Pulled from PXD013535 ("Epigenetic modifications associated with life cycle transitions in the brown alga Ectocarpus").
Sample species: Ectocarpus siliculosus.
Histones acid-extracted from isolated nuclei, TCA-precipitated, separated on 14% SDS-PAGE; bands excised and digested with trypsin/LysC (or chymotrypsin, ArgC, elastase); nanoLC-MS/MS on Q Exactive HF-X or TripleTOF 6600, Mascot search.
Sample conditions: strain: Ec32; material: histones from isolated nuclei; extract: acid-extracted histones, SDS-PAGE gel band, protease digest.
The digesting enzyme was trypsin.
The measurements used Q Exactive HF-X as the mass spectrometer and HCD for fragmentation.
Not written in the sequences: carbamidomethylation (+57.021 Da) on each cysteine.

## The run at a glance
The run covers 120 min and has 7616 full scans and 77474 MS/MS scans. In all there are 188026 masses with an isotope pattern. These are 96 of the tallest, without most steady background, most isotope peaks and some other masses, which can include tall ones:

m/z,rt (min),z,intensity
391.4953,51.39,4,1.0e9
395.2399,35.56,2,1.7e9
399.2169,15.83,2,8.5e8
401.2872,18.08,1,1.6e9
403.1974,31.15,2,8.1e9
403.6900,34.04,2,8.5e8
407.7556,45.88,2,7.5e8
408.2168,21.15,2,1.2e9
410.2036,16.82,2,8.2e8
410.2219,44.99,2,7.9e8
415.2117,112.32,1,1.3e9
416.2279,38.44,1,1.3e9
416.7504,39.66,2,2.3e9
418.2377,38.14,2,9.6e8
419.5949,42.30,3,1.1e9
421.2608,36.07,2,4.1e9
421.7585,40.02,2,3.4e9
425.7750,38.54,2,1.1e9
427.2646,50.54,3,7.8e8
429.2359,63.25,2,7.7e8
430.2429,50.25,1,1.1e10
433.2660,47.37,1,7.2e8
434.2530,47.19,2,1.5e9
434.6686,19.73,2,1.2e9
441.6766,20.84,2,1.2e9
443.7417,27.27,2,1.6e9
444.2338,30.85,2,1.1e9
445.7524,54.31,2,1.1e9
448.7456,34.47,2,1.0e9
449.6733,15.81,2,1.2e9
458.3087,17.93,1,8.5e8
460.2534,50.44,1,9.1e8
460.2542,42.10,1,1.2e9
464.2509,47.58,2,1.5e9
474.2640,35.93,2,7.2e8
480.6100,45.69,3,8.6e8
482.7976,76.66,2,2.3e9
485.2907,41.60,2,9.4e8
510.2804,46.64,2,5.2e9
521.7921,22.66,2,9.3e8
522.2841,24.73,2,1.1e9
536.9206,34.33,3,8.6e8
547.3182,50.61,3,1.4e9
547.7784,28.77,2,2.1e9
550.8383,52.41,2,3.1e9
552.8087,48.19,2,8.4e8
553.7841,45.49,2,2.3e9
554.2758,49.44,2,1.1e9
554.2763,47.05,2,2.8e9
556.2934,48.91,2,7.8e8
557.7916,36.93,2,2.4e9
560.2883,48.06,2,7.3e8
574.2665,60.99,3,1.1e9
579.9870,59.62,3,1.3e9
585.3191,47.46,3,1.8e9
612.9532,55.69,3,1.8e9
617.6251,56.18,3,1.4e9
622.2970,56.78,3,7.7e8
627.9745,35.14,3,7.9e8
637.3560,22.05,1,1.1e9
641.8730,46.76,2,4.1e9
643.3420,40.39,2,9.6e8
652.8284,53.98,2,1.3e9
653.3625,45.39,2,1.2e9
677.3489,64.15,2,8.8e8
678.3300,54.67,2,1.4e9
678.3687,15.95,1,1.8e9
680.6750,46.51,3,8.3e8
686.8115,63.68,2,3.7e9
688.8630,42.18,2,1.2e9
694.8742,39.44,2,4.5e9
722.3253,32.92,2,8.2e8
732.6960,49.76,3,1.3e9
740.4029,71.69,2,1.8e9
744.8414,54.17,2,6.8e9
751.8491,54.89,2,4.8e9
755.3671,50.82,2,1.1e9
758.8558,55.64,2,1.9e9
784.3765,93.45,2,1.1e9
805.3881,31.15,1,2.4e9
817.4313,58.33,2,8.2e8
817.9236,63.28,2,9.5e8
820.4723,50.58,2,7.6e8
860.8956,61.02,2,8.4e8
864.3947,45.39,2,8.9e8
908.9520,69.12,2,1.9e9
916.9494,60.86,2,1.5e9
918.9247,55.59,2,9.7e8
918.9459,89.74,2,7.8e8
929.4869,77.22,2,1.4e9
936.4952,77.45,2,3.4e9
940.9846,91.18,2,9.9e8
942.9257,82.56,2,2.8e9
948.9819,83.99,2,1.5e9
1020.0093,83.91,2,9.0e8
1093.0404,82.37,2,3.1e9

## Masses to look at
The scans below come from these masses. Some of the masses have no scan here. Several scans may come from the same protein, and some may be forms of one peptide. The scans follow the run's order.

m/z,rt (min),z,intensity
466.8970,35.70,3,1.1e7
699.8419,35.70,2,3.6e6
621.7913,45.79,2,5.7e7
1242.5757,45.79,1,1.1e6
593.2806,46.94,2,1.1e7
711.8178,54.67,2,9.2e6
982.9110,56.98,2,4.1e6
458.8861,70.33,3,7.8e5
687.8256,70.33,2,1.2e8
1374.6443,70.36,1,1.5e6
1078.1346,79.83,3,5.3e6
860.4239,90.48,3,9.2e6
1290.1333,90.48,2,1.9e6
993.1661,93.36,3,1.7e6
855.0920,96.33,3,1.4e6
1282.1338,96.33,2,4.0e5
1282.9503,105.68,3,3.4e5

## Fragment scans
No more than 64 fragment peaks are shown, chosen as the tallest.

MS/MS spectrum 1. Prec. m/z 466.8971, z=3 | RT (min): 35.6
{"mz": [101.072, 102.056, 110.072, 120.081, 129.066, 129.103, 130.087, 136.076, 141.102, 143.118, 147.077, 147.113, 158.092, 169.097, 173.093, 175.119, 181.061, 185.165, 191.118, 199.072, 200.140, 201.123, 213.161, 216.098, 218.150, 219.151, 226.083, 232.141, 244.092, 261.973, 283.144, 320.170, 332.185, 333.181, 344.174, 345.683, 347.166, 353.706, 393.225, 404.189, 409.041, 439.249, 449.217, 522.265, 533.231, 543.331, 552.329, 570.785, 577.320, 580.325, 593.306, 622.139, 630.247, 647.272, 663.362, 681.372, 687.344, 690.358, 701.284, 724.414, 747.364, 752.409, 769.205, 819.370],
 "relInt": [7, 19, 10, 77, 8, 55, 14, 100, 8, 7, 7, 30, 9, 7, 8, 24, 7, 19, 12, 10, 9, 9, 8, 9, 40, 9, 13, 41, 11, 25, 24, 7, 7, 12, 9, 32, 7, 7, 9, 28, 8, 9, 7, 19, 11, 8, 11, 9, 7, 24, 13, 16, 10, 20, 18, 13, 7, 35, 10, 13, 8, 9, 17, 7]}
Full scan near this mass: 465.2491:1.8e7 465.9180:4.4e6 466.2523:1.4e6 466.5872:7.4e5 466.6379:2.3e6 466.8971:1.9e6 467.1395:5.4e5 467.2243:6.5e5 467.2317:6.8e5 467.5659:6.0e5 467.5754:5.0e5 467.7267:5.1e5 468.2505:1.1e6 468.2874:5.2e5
Likeliest peptide: RYFLTANEGDGR
Confidence in the match: 99%
Protein: Alkaline phosphatase (Esi_0016_0048, D7FLI4)
Peaks accounted for: 102.056 immonium E, 120.081 immonium F, 136.076 immonium Y, 158.092 y1-NH3+, 173.093 internal TA, 175.119 y1+, 216.098 internal NE-CO, 226.083 internal NE-H2O, 232.141 y2+, 244.092 internal NE, 320.170 b2+, 332.185 b5-H2O++, 347.166 y3+, 404.189 y4+, 439.249 a3+, 533.231 y5+, 552.329 a4+, 580.325 b4+, 630.247 y6-NH3+, 647.272 y6+, 663.362 b5-H2O+, 681.372 b5+, 701.284 y7-NH3+, 724.414 a6+, 752.409 b6+

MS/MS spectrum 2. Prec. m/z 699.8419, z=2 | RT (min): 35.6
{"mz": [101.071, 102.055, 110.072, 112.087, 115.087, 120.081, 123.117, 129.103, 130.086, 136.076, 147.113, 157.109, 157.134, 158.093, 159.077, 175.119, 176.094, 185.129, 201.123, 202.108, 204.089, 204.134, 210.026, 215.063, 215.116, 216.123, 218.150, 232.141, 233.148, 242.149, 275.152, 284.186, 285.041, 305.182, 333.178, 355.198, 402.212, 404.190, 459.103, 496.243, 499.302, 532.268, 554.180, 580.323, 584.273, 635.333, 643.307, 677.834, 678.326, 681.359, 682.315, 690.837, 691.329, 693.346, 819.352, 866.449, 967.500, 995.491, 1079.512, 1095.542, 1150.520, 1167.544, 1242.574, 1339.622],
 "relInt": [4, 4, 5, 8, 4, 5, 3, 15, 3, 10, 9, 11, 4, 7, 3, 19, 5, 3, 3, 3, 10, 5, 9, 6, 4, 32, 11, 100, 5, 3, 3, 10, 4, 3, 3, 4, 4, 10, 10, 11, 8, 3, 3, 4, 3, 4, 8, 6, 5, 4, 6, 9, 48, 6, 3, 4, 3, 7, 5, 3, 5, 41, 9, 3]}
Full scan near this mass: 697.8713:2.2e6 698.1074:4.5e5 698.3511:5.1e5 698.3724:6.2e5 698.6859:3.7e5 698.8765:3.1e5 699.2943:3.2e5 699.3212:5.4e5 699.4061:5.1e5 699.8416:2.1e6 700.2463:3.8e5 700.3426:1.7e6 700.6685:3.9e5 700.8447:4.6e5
Same neutral mass as scan 1, in a different charge state and at about the same time. The peaks in common include scan 1's b4+, y1+, y2+ and y4+.
Likeliest peptide: RYFLTANEGDGR
Confidence in the match: 99%
Protein: Alkaline phosphatase (Esi_0016_0048, D7FLI4)
Peaks accounted for: 102.055 immonium E, 112.087 immonium R-NH3, 120.081 immonium F, 136.076 immonium Y, 157.109 y1-H2O+, 158.093 y1-NH3+, 175.119 y1+, 215.116 y2-NH3+, 232.141 y2+, 404.190 y4+, 580.323 b4+, 584.273 b10++, 690.837 prec-H2O++, 691.329 prec-NH3++, 819.352 y8+, 866.449 b7+, 967.500 a8+, 995.491 b8+, 1079.512 y10+, 1150.520 b10-NH3+, 1167.544 b10+, 1242.574 y11+

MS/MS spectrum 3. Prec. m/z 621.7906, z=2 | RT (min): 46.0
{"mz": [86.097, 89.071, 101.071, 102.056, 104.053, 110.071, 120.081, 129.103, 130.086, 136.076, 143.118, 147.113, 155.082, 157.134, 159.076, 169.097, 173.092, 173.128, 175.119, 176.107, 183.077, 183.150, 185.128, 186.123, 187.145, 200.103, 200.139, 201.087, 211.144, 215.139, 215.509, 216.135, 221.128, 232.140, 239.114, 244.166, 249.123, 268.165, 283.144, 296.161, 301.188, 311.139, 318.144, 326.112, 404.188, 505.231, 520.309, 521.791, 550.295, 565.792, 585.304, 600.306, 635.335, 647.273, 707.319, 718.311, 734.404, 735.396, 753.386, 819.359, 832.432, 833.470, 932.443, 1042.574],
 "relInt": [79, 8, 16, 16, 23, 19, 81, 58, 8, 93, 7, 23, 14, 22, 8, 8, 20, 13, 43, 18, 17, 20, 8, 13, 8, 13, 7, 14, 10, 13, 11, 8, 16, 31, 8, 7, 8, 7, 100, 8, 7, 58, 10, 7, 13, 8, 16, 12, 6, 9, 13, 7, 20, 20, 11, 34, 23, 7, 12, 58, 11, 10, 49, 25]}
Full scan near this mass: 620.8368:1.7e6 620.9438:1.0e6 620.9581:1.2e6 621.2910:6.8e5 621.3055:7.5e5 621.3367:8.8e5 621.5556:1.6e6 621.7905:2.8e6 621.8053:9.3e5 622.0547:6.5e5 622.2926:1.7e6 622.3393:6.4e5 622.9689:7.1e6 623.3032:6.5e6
Against scan 2, the neutral mass is about 156.10 Da lighter. The peaks in common include scan 2's y1+, y2+, y4+ and y8+.
Likeliest peptide: YFLTANEGDGR
Confidence in the match: 99%
Protein: Alkaline phosphatase (Esi_0016_0048, D7FLI4)
Peaks accounted for: 86.097 immonium L/I, 102.056 immonium E, 120.081 immonium F, 136.076 immonium Y, 155.082 internal TA-H2O, 173.092 internal TA, 175.119 y1+, 187.145 internal LT-CO, 215.139 internal LT, 232.140 y2+, 283.144 a2+, 311.139 b2+, 404.188 y4+, 647.273 y6+, 718.311 y7+, 819.359 y8+, 932.443 y9+

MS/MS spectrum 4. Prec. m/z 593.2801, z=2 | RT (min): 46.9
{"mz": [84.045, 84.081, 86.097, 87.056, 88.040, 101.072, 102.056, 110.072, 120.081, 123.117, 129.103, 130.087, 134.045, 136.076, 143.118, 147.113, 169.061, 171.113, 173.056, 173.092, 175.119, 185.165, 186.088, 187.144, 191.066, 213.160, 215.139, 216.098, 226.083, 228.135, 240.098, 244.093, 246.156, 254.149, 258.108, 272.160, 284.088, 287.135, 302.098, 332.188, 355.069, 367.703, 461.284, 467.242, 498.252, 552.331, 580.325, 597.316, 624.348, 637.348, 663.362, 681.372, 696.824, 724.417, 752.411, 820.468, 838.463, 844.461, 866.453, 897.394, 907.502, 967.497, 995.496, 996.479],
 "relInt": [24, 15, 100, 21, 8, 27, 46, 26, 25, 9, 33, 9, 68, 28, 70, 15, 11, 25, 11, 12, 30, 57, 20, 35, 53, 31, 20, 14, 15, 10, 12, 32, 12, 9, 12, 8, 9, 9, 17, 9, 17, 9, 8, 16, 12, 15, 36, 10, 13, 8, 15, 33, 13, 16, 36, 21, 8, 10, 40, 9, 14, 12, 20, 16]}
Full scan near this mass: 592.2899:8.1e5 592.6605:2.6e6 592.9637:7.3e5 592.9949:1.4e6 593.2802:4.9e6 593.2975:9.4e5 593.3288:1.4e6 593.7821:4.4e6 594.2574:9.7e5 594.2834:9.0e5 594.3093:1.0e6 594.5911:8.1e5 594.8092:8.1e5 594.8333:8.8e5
Against scan 2, this peptide measures about 213.12 Da lighter. The peaks in common include scan 2's b4+, b7+ and b8+. Shifted by that mass: that scan's y4+ to 191.066 (y2+ here).
Likeliest peptide: RYFLTANEGD
Confidence in the match: 99%
Protein: Alkaline phosphatase (Esi_0016_0048, D7FLI4)
Peaks accounted for: 84.045 immonium E-H2O, 86.097 immonium L/I, 87.056 immonium N, 88.040 immonium D, 102.056 immonium E, 120.081 immonium F, 134.045 y1+, 136.076 immonium Y, 173.056 y2-H2O+, 191.066 y2+, 287.135 internal TAN, 302.098 y3-H2O+, 332.188 b5-H2O++, 367.703 b6-H2O++, 467.242 b3+, 498.252 b8++, 552.331 a4+, 580.325 b4+, 663.362 b5-H2O+, 681.372 b5+, 724.417 a6+, 752.411 b6+, 838.463 a7+, 866.453 b7+, 967.497 a8+, 995.496 b8+

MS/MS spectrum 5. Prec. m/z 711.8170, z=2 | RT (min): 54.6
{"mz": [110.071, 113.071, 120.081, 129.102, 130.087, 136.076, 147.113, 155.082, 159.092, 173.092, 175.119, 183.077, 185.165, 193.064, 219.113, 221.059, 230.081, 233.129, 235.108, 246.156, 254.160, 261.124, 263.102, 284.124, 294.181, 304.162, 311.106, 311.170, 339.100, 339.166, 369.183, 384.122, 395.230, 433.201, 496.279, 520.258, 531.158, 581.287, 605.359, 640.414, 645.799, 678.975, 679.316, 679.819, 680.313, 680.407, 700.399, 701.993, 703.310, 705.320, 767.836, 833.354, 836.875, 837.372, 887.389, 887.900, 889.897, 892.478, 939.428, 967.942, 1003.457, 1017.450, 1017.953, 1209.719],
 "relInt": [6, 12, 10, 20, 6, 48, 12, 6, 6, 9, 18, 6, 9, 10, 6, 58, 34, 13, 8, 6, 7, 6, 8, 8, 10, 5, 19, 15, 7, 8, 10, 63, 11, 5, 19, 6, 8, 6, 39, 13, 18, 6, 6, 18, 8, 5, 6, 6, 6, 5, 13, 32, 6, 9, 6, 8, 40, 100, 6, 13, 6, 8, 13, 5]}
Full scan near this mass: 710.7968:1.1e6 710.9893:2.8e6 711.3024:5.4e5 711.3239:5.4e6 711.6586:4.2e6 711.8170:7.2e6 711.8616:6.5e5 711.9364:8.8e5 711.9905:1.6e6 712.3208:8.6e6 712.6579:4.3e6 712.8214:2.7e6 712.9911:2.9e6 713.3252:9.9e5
Likeliest peptide: GM(diox)YM(ox)PDAITTFK
Confidence in the match: 85%
Protein: Alkaline phosphatase (Esi_0016_0048, D7FLI4)
Peaks accounted for: 120.081 immonium F, 129.102 y1-H2O+, 130.087 y1-NH3+, 136.076 immonium Y, 147.113 y1+, 193.064 a2+, 221.059 b2+, 284.124 internal PDA, 294.181 y2+, 311.106 internal YM(ox), 384.122 b3+, 395.230 y3+, 496.279 y4+, 520.258 y9++, 531.158 b4+, 679.819 prec-CH4SO++, 703.310 prec-NH3++, 892.478 y8+

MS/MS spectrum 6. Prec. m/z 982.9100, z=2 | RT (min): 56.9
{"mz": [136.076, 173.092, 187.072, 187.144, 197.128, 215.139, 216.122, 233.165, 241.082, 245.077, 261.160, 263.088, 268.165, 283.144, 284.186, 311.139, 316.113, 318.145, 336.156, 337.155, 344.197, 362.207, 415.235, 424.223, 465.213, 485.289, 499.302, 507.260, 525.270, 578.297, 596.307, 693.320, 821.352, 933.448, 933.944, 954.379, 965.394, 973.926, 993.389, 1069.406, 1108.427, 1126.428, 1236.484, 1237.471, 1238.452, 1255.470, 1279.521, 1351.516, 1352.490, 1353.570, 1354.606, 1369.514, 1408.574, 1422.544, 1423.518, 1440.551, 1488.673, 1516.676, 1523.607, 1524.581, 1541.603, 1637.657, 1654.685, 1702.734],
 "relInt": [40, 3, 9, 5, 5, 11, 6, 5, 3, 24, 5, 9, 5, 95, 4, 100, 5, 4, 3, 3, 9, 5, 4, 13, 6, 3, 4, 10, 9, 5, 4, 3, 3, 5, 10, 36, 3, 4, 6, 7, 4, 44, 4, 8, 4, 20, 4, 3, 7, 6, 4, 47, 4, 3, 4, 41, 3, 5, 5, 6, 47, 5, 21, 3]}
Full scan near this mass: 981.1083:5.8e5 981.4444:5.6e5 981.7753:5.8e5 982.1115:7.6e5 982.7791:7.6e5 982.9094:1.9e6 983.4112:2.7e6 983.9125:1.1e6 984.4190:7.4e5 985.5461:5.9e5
Relative to scan 3, the neutral mass is about 722.24 Da heavier. Recurring here: that scan's b2+. Shifted by that mass: that scan's y2+ to 954.379 (y8+ here), y4+ to 1126.428 (y10+ here), y6+ to 1369.514 (y12+ here), y7+ to 1440.551 (y13+ here), y8+ to 1541.603 (y14+ here).
Likeliest peptide: YFLTANEGDGREYGEED
Confidence in the match: 99%
Protein: Alkaline phosphatase (Esi_0016_0048, D7FLI4)
Peaks accounted for: 136.076 immonium Y, 173.092 internal TA, 187.072 internal EG, 187.144 internal LT-CO, 197.128 internal LT-H2O, 215.139 internal LT, 233.165 internal FL-CO, 245.077 y2-H2O+, 261.160 internal FL, 263.088 y2+, 283.144 a2+, 311.139 b2+, 316.113 internal GEE, 344.197 internal FLT-H2O, 362.207 internal FLT, 424.223 b3+, 507.260 b4-H2O+, 525.270 b4+, 578.297 b5-H2O+, 596.307 b5+, 693.320 b6-NH3+, 954.379 y8+, 1069.406 y9+, 1108.427 y10-H2O+, 1126.428 y10+, 1237.471 y11-H2O+, 1238.452 y11-NH3+, 1255.470 y11+, 1352.490 y12-NH3+, 1369.514 y12+, 1422.544 y13-H2O+, 1423.518 y13-NH3+, 1440.551 y13+, 1488.673 a13+, 1516.676 b13+, 1524.581 y14-NH3+, 1541.603 y14+, 1637.657 y15-NH3+, 1654.685 y15+, 1702.734 b15+

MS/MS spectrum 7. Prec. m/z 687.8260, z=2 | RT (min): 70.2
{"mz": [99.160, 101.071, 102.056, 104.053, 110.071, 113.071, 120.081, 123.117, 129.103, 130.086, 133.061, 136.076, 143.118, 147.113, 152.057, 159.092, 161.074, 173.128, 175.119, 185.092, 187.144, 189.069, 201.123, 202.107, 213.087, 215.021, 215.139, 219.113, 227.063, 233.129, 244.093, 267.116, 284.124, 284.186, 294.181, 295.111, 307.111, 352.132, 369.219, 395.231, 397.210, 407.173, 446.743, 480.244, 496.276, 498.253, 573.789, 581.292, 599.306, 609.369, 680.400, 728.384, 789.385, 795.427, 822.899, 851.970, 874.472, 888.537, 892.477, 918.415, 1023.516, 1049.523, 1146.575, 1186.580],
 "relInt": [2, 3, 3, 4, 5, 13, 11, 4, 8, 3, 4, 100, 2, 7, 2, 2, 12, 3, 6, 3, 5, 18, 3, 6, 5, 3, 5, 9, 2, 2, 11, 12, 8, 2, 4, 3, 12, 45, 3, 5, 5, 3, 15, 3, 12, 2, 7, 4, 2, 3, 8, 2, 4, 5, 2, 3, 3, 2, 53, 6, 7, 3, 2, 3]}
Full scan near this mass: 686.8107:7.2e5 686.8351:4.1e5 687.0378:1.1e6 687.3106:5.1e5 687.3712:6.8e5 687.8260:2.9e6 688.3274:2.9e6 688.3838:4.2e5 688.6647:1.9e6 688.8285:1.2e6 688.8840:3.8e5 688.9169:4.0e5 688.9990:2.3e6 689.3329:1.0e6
Against scan 5, this peptide measures about 47.98 Da lighter. Recurring here: scan 5's y1+, y2+, y3+, y4+ and y8+.
Likeliest peptide: GMYMPDAITTFK
Confidence in the match: 99%
Protein: Alkaline phosphatase (Esi_0016_0048, D7FLI4)
Peaks accounted for: 104.053 immonium M, 120.081 immonium F, 129.103 y1-H2O+, 130.086 y1-NH3+, 136.076 immonium Y, 147.113 y1+, 161.074 a2+, 185.092 internal PD-CO, 187.144 internal IT-CO, 189.069 b2+, 213.087 internal PD, 215.139 internal IT, 267.116 internal MY-CO, 284.124 internal PDA, 294.181 y2+, 295.111 internal MY, 352.132 b3+, 395.231 y3+, 397.210 internal PDAI, 446.743 y8++, 496.276 y4+, 498.253 internal PDAIT, 599.306 internal PDAITT, 680.400 y6+, 795.427 y7+, 874.472 y8-H2O+, 892.477 y8+, 1023.516 y9+, 1186.580 y10+

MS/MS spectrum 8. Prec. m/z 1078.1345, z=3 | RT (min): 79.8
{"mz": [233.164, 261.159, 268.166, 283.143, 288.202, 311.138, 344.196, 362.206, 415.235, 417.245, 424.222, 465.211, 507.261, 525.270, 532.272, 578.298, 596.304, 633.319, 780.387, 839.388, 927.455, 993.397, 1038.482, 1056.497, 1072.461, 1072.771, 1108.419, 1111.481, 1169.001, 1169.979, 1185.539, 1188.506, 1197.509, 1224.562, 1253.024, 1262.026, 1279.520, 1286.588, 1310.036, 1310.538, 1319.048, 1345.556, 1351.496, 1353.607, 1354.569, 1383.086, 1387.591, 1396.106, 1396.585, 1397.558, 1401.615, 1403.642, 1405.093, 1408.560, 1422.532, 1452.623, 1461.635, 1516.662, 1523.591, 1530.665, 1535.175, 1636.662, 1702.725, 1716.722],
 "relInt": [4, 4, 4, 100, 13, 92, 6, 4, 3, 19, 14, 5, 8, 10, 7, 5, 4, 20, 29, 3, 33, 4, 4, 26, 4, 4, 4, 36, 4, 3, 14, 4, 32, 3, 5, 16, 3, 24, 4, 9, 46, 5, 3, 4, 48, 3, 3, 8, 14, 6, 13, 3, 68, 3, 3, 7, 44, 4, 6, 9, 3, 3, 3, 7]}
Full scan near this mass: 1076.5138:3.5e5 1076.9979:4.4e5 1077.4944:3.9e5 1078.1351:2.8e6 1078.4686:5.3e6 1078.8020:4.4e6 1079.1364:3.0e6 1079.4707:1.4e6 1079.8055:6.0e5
Relative to scan 6, this peptide measures about 1267.58 Da heavier. Recurring here: that scan's b2+, b3+, b4+, b5+, b13+ and b15+. Moved by the same mass: scan 6's y2+ to 1530.665 (y12+ here).
Likeliest peptide: YFLTANEGDGREYGEEDTEEFFTDEIR
Confidence in the match: 99%
Protein: Alkaline phosphatase (Esi_0016_0048, D7FLI4)
Peaks accounted for: 233.164 internal FL-CO, 261.159 internal FL, 283.143 a2+, 288.202 y2+, 311.138 b2+, 344.196 internal FLT-H2O, 362.206 internal FLT, 417.245 y3+, 424.222 b3+, 507.261 b4-H2O+, 525.270 b4+, 532.272 y4+, 578.298 b5-H2O+, 596.304 b5+, 633.319 y5+, 780.387 y6+, 839.388 b7+, 927.455 y7+, 1038.482 y8-H2O+, 1056.497 y8+, 1072.461 prec-NH3+++, 1111.481 y18++, 1169.001 y19++, 1185.539 y9+, 1188.506 y20-H2O++, 1197.509 y20++, 1224.562 b11+, 1253.024 y21-H2O++, 1262.026 y21++, 1286.588 y10+, 1310.036 y22-H2O++, 1310.538 y22-NH3++, 1319.048 y22++, 1345.556 y23-H2O++, 1353.607 b12+, 1354.569 y23++, 1396.585 y24-NH3++, 1401.615 y11+, 1405.093 y24++, 1452.623 y25-H2O++, 1461.635 y25++, 1516.662 b13+, 1530.665 y12+, 1535.175 y26++, 1702.725 b15+, 1716.722 y14+

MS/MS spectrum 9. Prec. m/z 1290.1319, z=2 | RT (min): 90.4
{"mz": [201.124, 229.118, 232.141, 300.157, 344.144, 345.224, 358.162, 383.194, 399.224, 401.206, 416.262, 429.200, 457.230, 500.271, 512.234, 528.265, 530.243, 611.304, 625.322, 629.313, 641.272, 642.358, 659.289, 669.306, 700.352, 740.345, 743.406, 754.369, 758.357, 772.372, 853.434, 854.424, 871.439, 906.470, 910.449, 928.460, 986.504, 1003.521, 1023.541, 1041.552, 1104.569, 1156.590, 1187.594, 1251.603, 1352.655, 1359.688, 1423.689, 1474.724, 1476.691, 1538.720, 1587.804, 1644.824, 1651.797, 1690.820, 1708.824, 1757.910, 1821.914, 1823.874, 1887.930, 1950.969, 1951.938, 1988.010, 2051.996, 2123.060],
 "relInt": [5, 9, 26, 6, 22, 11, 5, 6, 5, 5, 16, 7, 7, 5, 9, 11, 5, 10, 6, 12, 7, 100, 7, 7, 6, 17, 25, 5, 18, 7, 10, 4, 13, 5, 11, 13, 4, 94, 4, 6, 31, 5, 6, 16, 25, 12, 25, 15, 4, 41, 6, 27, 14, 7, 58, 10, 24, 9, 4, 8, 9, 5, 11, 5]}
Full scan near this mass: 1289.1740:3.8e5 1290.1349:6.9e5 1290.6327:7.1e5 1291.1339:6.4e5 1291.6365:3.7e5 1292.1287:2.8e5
Likeliest peptide: VEDLATELGLDATM(ox)TPYTPEALGR
Confidence in the match: 99%
Protein: Alkaline phosphatase (Esi_0016_0048, D7FLI4)
Peaks accounted for: 201.124 a2+, 229.118 b2+, 232.141 y2+, 300.157 internal DLA, 344.144 b3+, 345.224 y3+, 358.162 internal EDL, 399.224 internal LGLD, 401.206 internal DLAT, 416.262 y4+, 429.200 internal EDLA, 457.230 b4+, 500.271 a5+, 528.265 b5+, 611.304 b6-H2O+, 629.313 b6+, 642.358 y6+, 740.345 b7-H2O+, 743.406 y7+, 758.357 b7+, 853.434 b8-H2O+, 871.439 b8+, 906.470 y8+, 910.449 b9-H2O+, 928.460 b9+, 986.504 y9-NH3+, 1003.521 y9+, 1023.541 b10-H2O+, 1041.552 b10+, 1104.569 y10+, 1251.603 y11+, 1352.655 y12+, 1359.688 y13-CH4SO+, 1423.689 y13+, 1474.724 y14-CH4SO+, 1538.720 y14+, 1587.804 y15-CH4SO+, 1644.824 y16-CH4SO+, 1651.797 y15+, 1690.820 y16-H2O+, 1708.824 y16+, 1757.910 y17-CH4SO+, 1821.914 y17+, 1950.969 y18+, 1988.010 y19-CH4SO+, 2051.996 y19+

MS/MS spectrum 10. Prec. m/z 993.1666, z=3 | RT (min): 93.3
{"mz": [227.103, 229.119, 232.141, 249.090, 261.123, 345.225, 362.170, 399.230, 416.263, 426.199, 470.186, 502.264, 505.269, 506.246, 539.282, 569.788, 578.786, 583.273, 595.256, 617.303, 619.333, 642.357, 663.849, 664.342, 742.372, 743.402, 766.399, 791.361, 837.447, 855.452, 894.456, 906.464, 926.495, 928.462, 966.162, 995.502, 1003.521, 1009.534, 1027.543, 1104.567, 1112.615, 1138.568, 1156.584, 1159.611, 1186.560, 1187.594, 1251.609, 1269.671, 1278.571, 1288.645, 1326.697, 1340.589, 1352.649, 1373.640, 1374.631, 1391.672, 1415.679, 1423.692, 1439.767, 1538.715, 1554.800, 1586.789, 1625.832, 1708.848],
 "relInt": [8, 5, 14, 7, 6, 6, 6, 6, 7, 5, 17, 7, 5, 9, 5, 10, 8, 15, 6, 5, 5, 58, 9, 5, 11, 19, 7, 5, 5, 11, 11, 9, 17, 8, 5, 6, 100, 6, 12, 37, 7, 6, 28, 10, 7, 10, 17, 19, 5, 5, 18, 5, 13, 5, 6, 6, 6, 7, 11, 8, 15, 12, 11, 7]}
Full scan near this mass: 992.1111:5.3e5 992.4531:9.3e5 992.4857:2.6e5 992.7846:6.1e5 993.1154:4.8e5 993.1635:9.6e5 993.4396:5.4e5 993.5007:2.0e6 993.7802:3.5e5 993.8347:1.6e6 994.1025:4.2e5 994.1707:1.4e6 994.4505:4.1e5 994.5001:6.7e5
Against scan 9, this peptide measures about 398.23 Da heavier. Recurring here: scan 9's y7+, y8+, y9+, y10+, y11+, y12+, y13+ and y14+. Shifted by that mass: that scan's b3+ to 742.372 (b6+ here), b4+ to 855.452 (b7+ here), b5+ to 926.495 (b8+ here), b6+ to 1027.543 (b9+ here), b7+ to 1156.584 (b10+ here).
Likeliest peptide: EIRVEDLATELGLDATM(ox)TPYTPEALGR
Confidence in the match: 99%
Protein: Alkaline phosphatase (Esi_0016_0048, D7FLI4)
Peaks accounted for: 227.103 internal PE, 229.119 internal VE, 232.141 y2+, 249.090 internal TM(ox), 261.123 internal PY, 345.225 y3+, 362.170 internal TPY, 399.230 b3+, 416.263 y4+, 502.264 y9++, 505.269 b9-H2O++, 569.788 b10-H2O++, 617.303 y11-H2O++, 642.357 y6+, 663.849 b12++, 742.372 b6+, 743.402 y7+, 837.447 b7-H2O+, 855.452 b7+, 906.464 y8+, 926.495 b8+, 928.462 b17-H2O++, 1003.521 y9+, 1009.534 b9-H2O+, 1027.543 b9+, 1104.567 y10+, 1138.568 b10-H2O+, 1156.584 b10+, 1251.609 y11+, 1269.671 b11+, 1288.645 y12-CH4SO+, 1326.697 b12+, 1352.649 y12+, 1423.692 y13+, 1439.767 b13+, 1538.715 y14+, 1554.800 b14+, 1625.832 b15+

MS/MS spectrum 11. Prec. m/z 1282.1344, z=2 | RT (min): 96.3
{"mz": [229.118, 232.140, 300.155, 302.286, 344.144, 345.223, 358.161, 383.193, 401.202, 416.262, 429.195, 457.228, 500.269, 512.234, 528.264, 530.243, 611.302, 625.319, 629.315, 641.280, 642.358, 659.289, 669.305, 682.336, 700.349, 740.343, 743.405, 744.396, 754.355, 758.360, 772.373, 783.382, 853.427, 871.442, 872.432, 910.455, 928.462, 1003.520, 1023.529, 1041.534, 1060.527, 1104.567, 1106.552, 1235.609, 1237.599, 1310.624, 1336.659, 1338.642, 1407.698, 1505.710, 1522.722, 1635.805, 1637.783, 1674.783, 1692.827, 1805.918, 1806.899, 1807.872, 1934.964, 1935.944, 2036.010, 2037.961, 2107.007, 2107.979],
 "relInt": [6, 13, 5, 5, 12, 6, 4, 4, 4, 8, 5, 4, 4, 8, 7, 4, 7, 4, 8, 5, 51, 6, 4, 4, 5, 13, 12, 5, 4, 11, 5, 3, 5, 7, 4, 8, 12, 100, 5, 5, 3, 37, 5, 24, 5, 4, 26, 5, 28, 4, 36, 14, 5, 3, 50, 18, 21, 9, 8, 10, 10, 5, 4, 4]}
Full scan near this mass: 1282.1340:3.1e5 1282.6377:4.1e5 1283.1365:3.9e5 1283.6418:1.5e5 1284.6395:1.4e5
Compared with scan 9, this peptide measures about 16.00 Da lighter. Recurring here: scan 9's b9+, y2+, y3+, y4+, y6+, y7+, y9+ and y10+. Moved by the same mass: scan 9's y11+ to 1235.609, y12+ to 1336.659, y13+ to 1407.698, y14+ to 1522.722, y15+ to 1635.805.
Likeliest peptide: VEDLATELGLDATMTPYTPEALGR
Confidence in the match: 99%
Protein: Alkaline phosphatase (Esi_0016_0048, D7FLI4)
Peaks accounted for: 229.118 b2+, 232.140 y2+, 300.155 internal DLA, 344.144 b3+, 345.223 y3+, 358.161 internal EDL, 401.202 internal DLAT, 416.262 y4+, 429.195 internal EDLA, 457.228 b4+, 500.269 a5+, 528.264 b5+, 611.302 b6-H2O+, 629.315 b6+, 642.358 y6+, 740.343 b7-H2O+, 743.405 y7+, 758.360 b7+, 853.427 b8-H2O+, 871.442 b8+, 910.455 b9-H2O+, 928.462 b9+, 1003.520 y9+, 1023.529 b10-H2O+, 1104.567 y10+, 1235.609 y11+, 1336.659 y12+, 1407.698 y13+, 1505.710 y14-NH3+, 1522.722 y14+, 1635.805 y15+, 1692.827 y16+, 1805.918 y17+, 1934.964 y18+, 2036.010 y19+

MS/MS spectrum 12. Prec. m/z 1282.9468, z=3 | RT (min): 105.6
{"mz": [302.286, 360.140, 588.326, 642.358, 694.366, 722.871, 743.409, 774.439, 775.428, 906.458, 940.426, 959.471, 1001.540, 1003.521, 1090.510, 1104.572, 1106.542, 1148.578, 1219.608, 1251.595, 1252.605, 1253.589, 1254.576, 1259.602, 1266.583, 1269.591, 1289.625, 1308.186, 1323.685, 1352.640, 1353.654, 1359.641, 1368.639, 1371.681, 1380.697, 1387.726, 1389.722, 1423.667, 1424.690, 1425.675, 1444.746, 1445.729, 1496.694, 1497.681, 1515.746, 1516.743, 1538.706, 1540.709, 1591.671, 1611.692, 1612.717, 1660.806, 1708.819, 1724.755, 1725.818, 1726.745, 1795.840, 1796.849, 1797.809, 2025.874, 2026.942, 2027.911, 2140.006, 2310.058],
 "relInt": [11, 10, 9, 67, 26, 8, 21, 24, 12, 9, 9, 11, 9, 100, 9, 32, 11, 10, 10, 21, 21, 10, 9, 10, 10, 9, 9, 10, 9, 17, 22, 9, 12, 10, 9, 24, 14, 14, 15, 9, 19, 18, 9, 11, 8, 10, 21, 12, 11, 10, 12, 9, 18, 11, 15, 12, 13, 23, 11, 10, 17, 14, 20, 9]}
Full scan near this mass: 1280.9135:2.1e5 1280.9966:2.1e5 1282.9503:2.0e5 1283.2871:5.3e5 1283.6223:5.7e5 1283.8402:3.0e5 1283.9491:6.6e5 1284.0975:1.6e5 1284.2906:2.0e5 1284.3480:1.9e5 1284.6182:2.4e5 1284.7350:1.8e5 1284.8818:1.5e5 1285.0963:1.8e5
Against scan 10, the neutral mass is about 869.34 Da heavier. Recurring here: that scan's y7+, y8+, y9+, y10+, y11+, y12+, y13+ and y14+. Shifted by that mass: scan 10's b6+ to 1611.692 (b13+ here), b8+ to 1795.840 (b15+ here).
Likeliest peptide: TEEFFTDEIRVEDLATELGLDATM(ox)TPYTPEALGR
Confidence in the match: 90%
Protein: Alkaline phosphatase (Esi_0016_0048, D7FLI4)
Peaks accounted for: 360.140 b3+, 642.358 y6+, 743.409 y7+, 906.458 y8+, 940.426 b16-NH3++, 1003.521 y9+, 1104.572 y10+, 1251.595 y11+, 1252.605 y11+ isotope, 1289.625 b23-H2O++, 1352.640 y12+, 1353.654 y12+ isotope, 1359.641 y25-NH3++, 1423.667 y13+, 1496.694 b12+, 1538.706 y14+, 1611.692 b13+, 1708.819 y16+, 1795.840 b15+, 1796.849 b15+ isotope

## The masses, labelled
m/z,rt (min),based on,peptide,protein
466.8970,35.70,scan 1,RYFLTANEGDGR,Alkaline phosphatase (D7FLI4)
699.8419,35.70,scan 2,RYFLTANEGDGR,Alkaline phosphatase (D7FLI4)
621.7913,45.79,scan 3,YFLTANEGDGR,Alkaline phosphatase (D7FLI4)
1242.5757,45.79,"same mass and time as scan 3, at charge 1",YFLTANEGDGR,Alkaline phosphatase (D7FLI4)
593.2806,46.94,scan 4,RYFLTANEGD,Alkaline phosphatase (D7FLI4)
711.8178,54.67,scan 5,GM(diox)YM(ox)PDAITTFK,Alkaline phosphatase (D7FLI4)
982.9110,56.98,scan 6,YFLTANEGDGREYGEED,Alkaline phosphatase (D7FLI4)
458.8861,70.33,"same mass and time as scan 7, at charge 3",GMYMPDAITTFK,Alkaline phosphatase (D7FLI4)
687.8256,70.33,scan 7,GMYMPDAITTFK,Alkaline phosphatase (D7FLI4)
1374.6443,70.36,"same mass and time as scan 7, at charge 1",GMYMPDAITTFK,Alkaline phosphatase (D7FLI4)
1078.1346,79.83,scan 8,YFLTANEGDGREYGEEDTEEFFTDEIR,Alkaline phosphatase (D7FLI4)
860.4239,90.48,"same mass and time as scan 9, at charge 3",VEDLATELGLDATM(ox)TPYTPEALGR,Alkaline phosphatase (D7FLI4)
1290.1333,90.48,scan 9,VEDLATELGLDATM(ox)TPYTPEALGR,Alkaline phosphatase (D7FLI4)
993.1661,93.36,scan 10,EIRVEDLATELGLDATM(ox)TPYTPEALGR,Alkaline phosphatase (D7FLI4)
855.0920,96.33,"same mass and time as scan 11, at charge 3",VEDLATELGLDATMTPYTPEALGR,Alkaline phosphatase (D7FLI4)
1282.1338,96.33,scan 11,VEDLATELGLDATMTPYTPEALGR,Alkaline phosphatase (D7FLI4)
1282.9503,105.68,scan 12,TEEFFTDEIRVEDLATELGLDATM(ox)TPYTPEALGR,Alkaline phosphatase (D7FLI4)

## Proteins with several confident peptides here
- Scans 1, 2, 3, 4, 5, 6, 7, 8, 9, 10, 11 and 12: 9 peptides of Alkaline phosphatase (Esi_0016_0048, D7FLI4). These scans cover residues 272-283 and 288-339 of its 503 residues.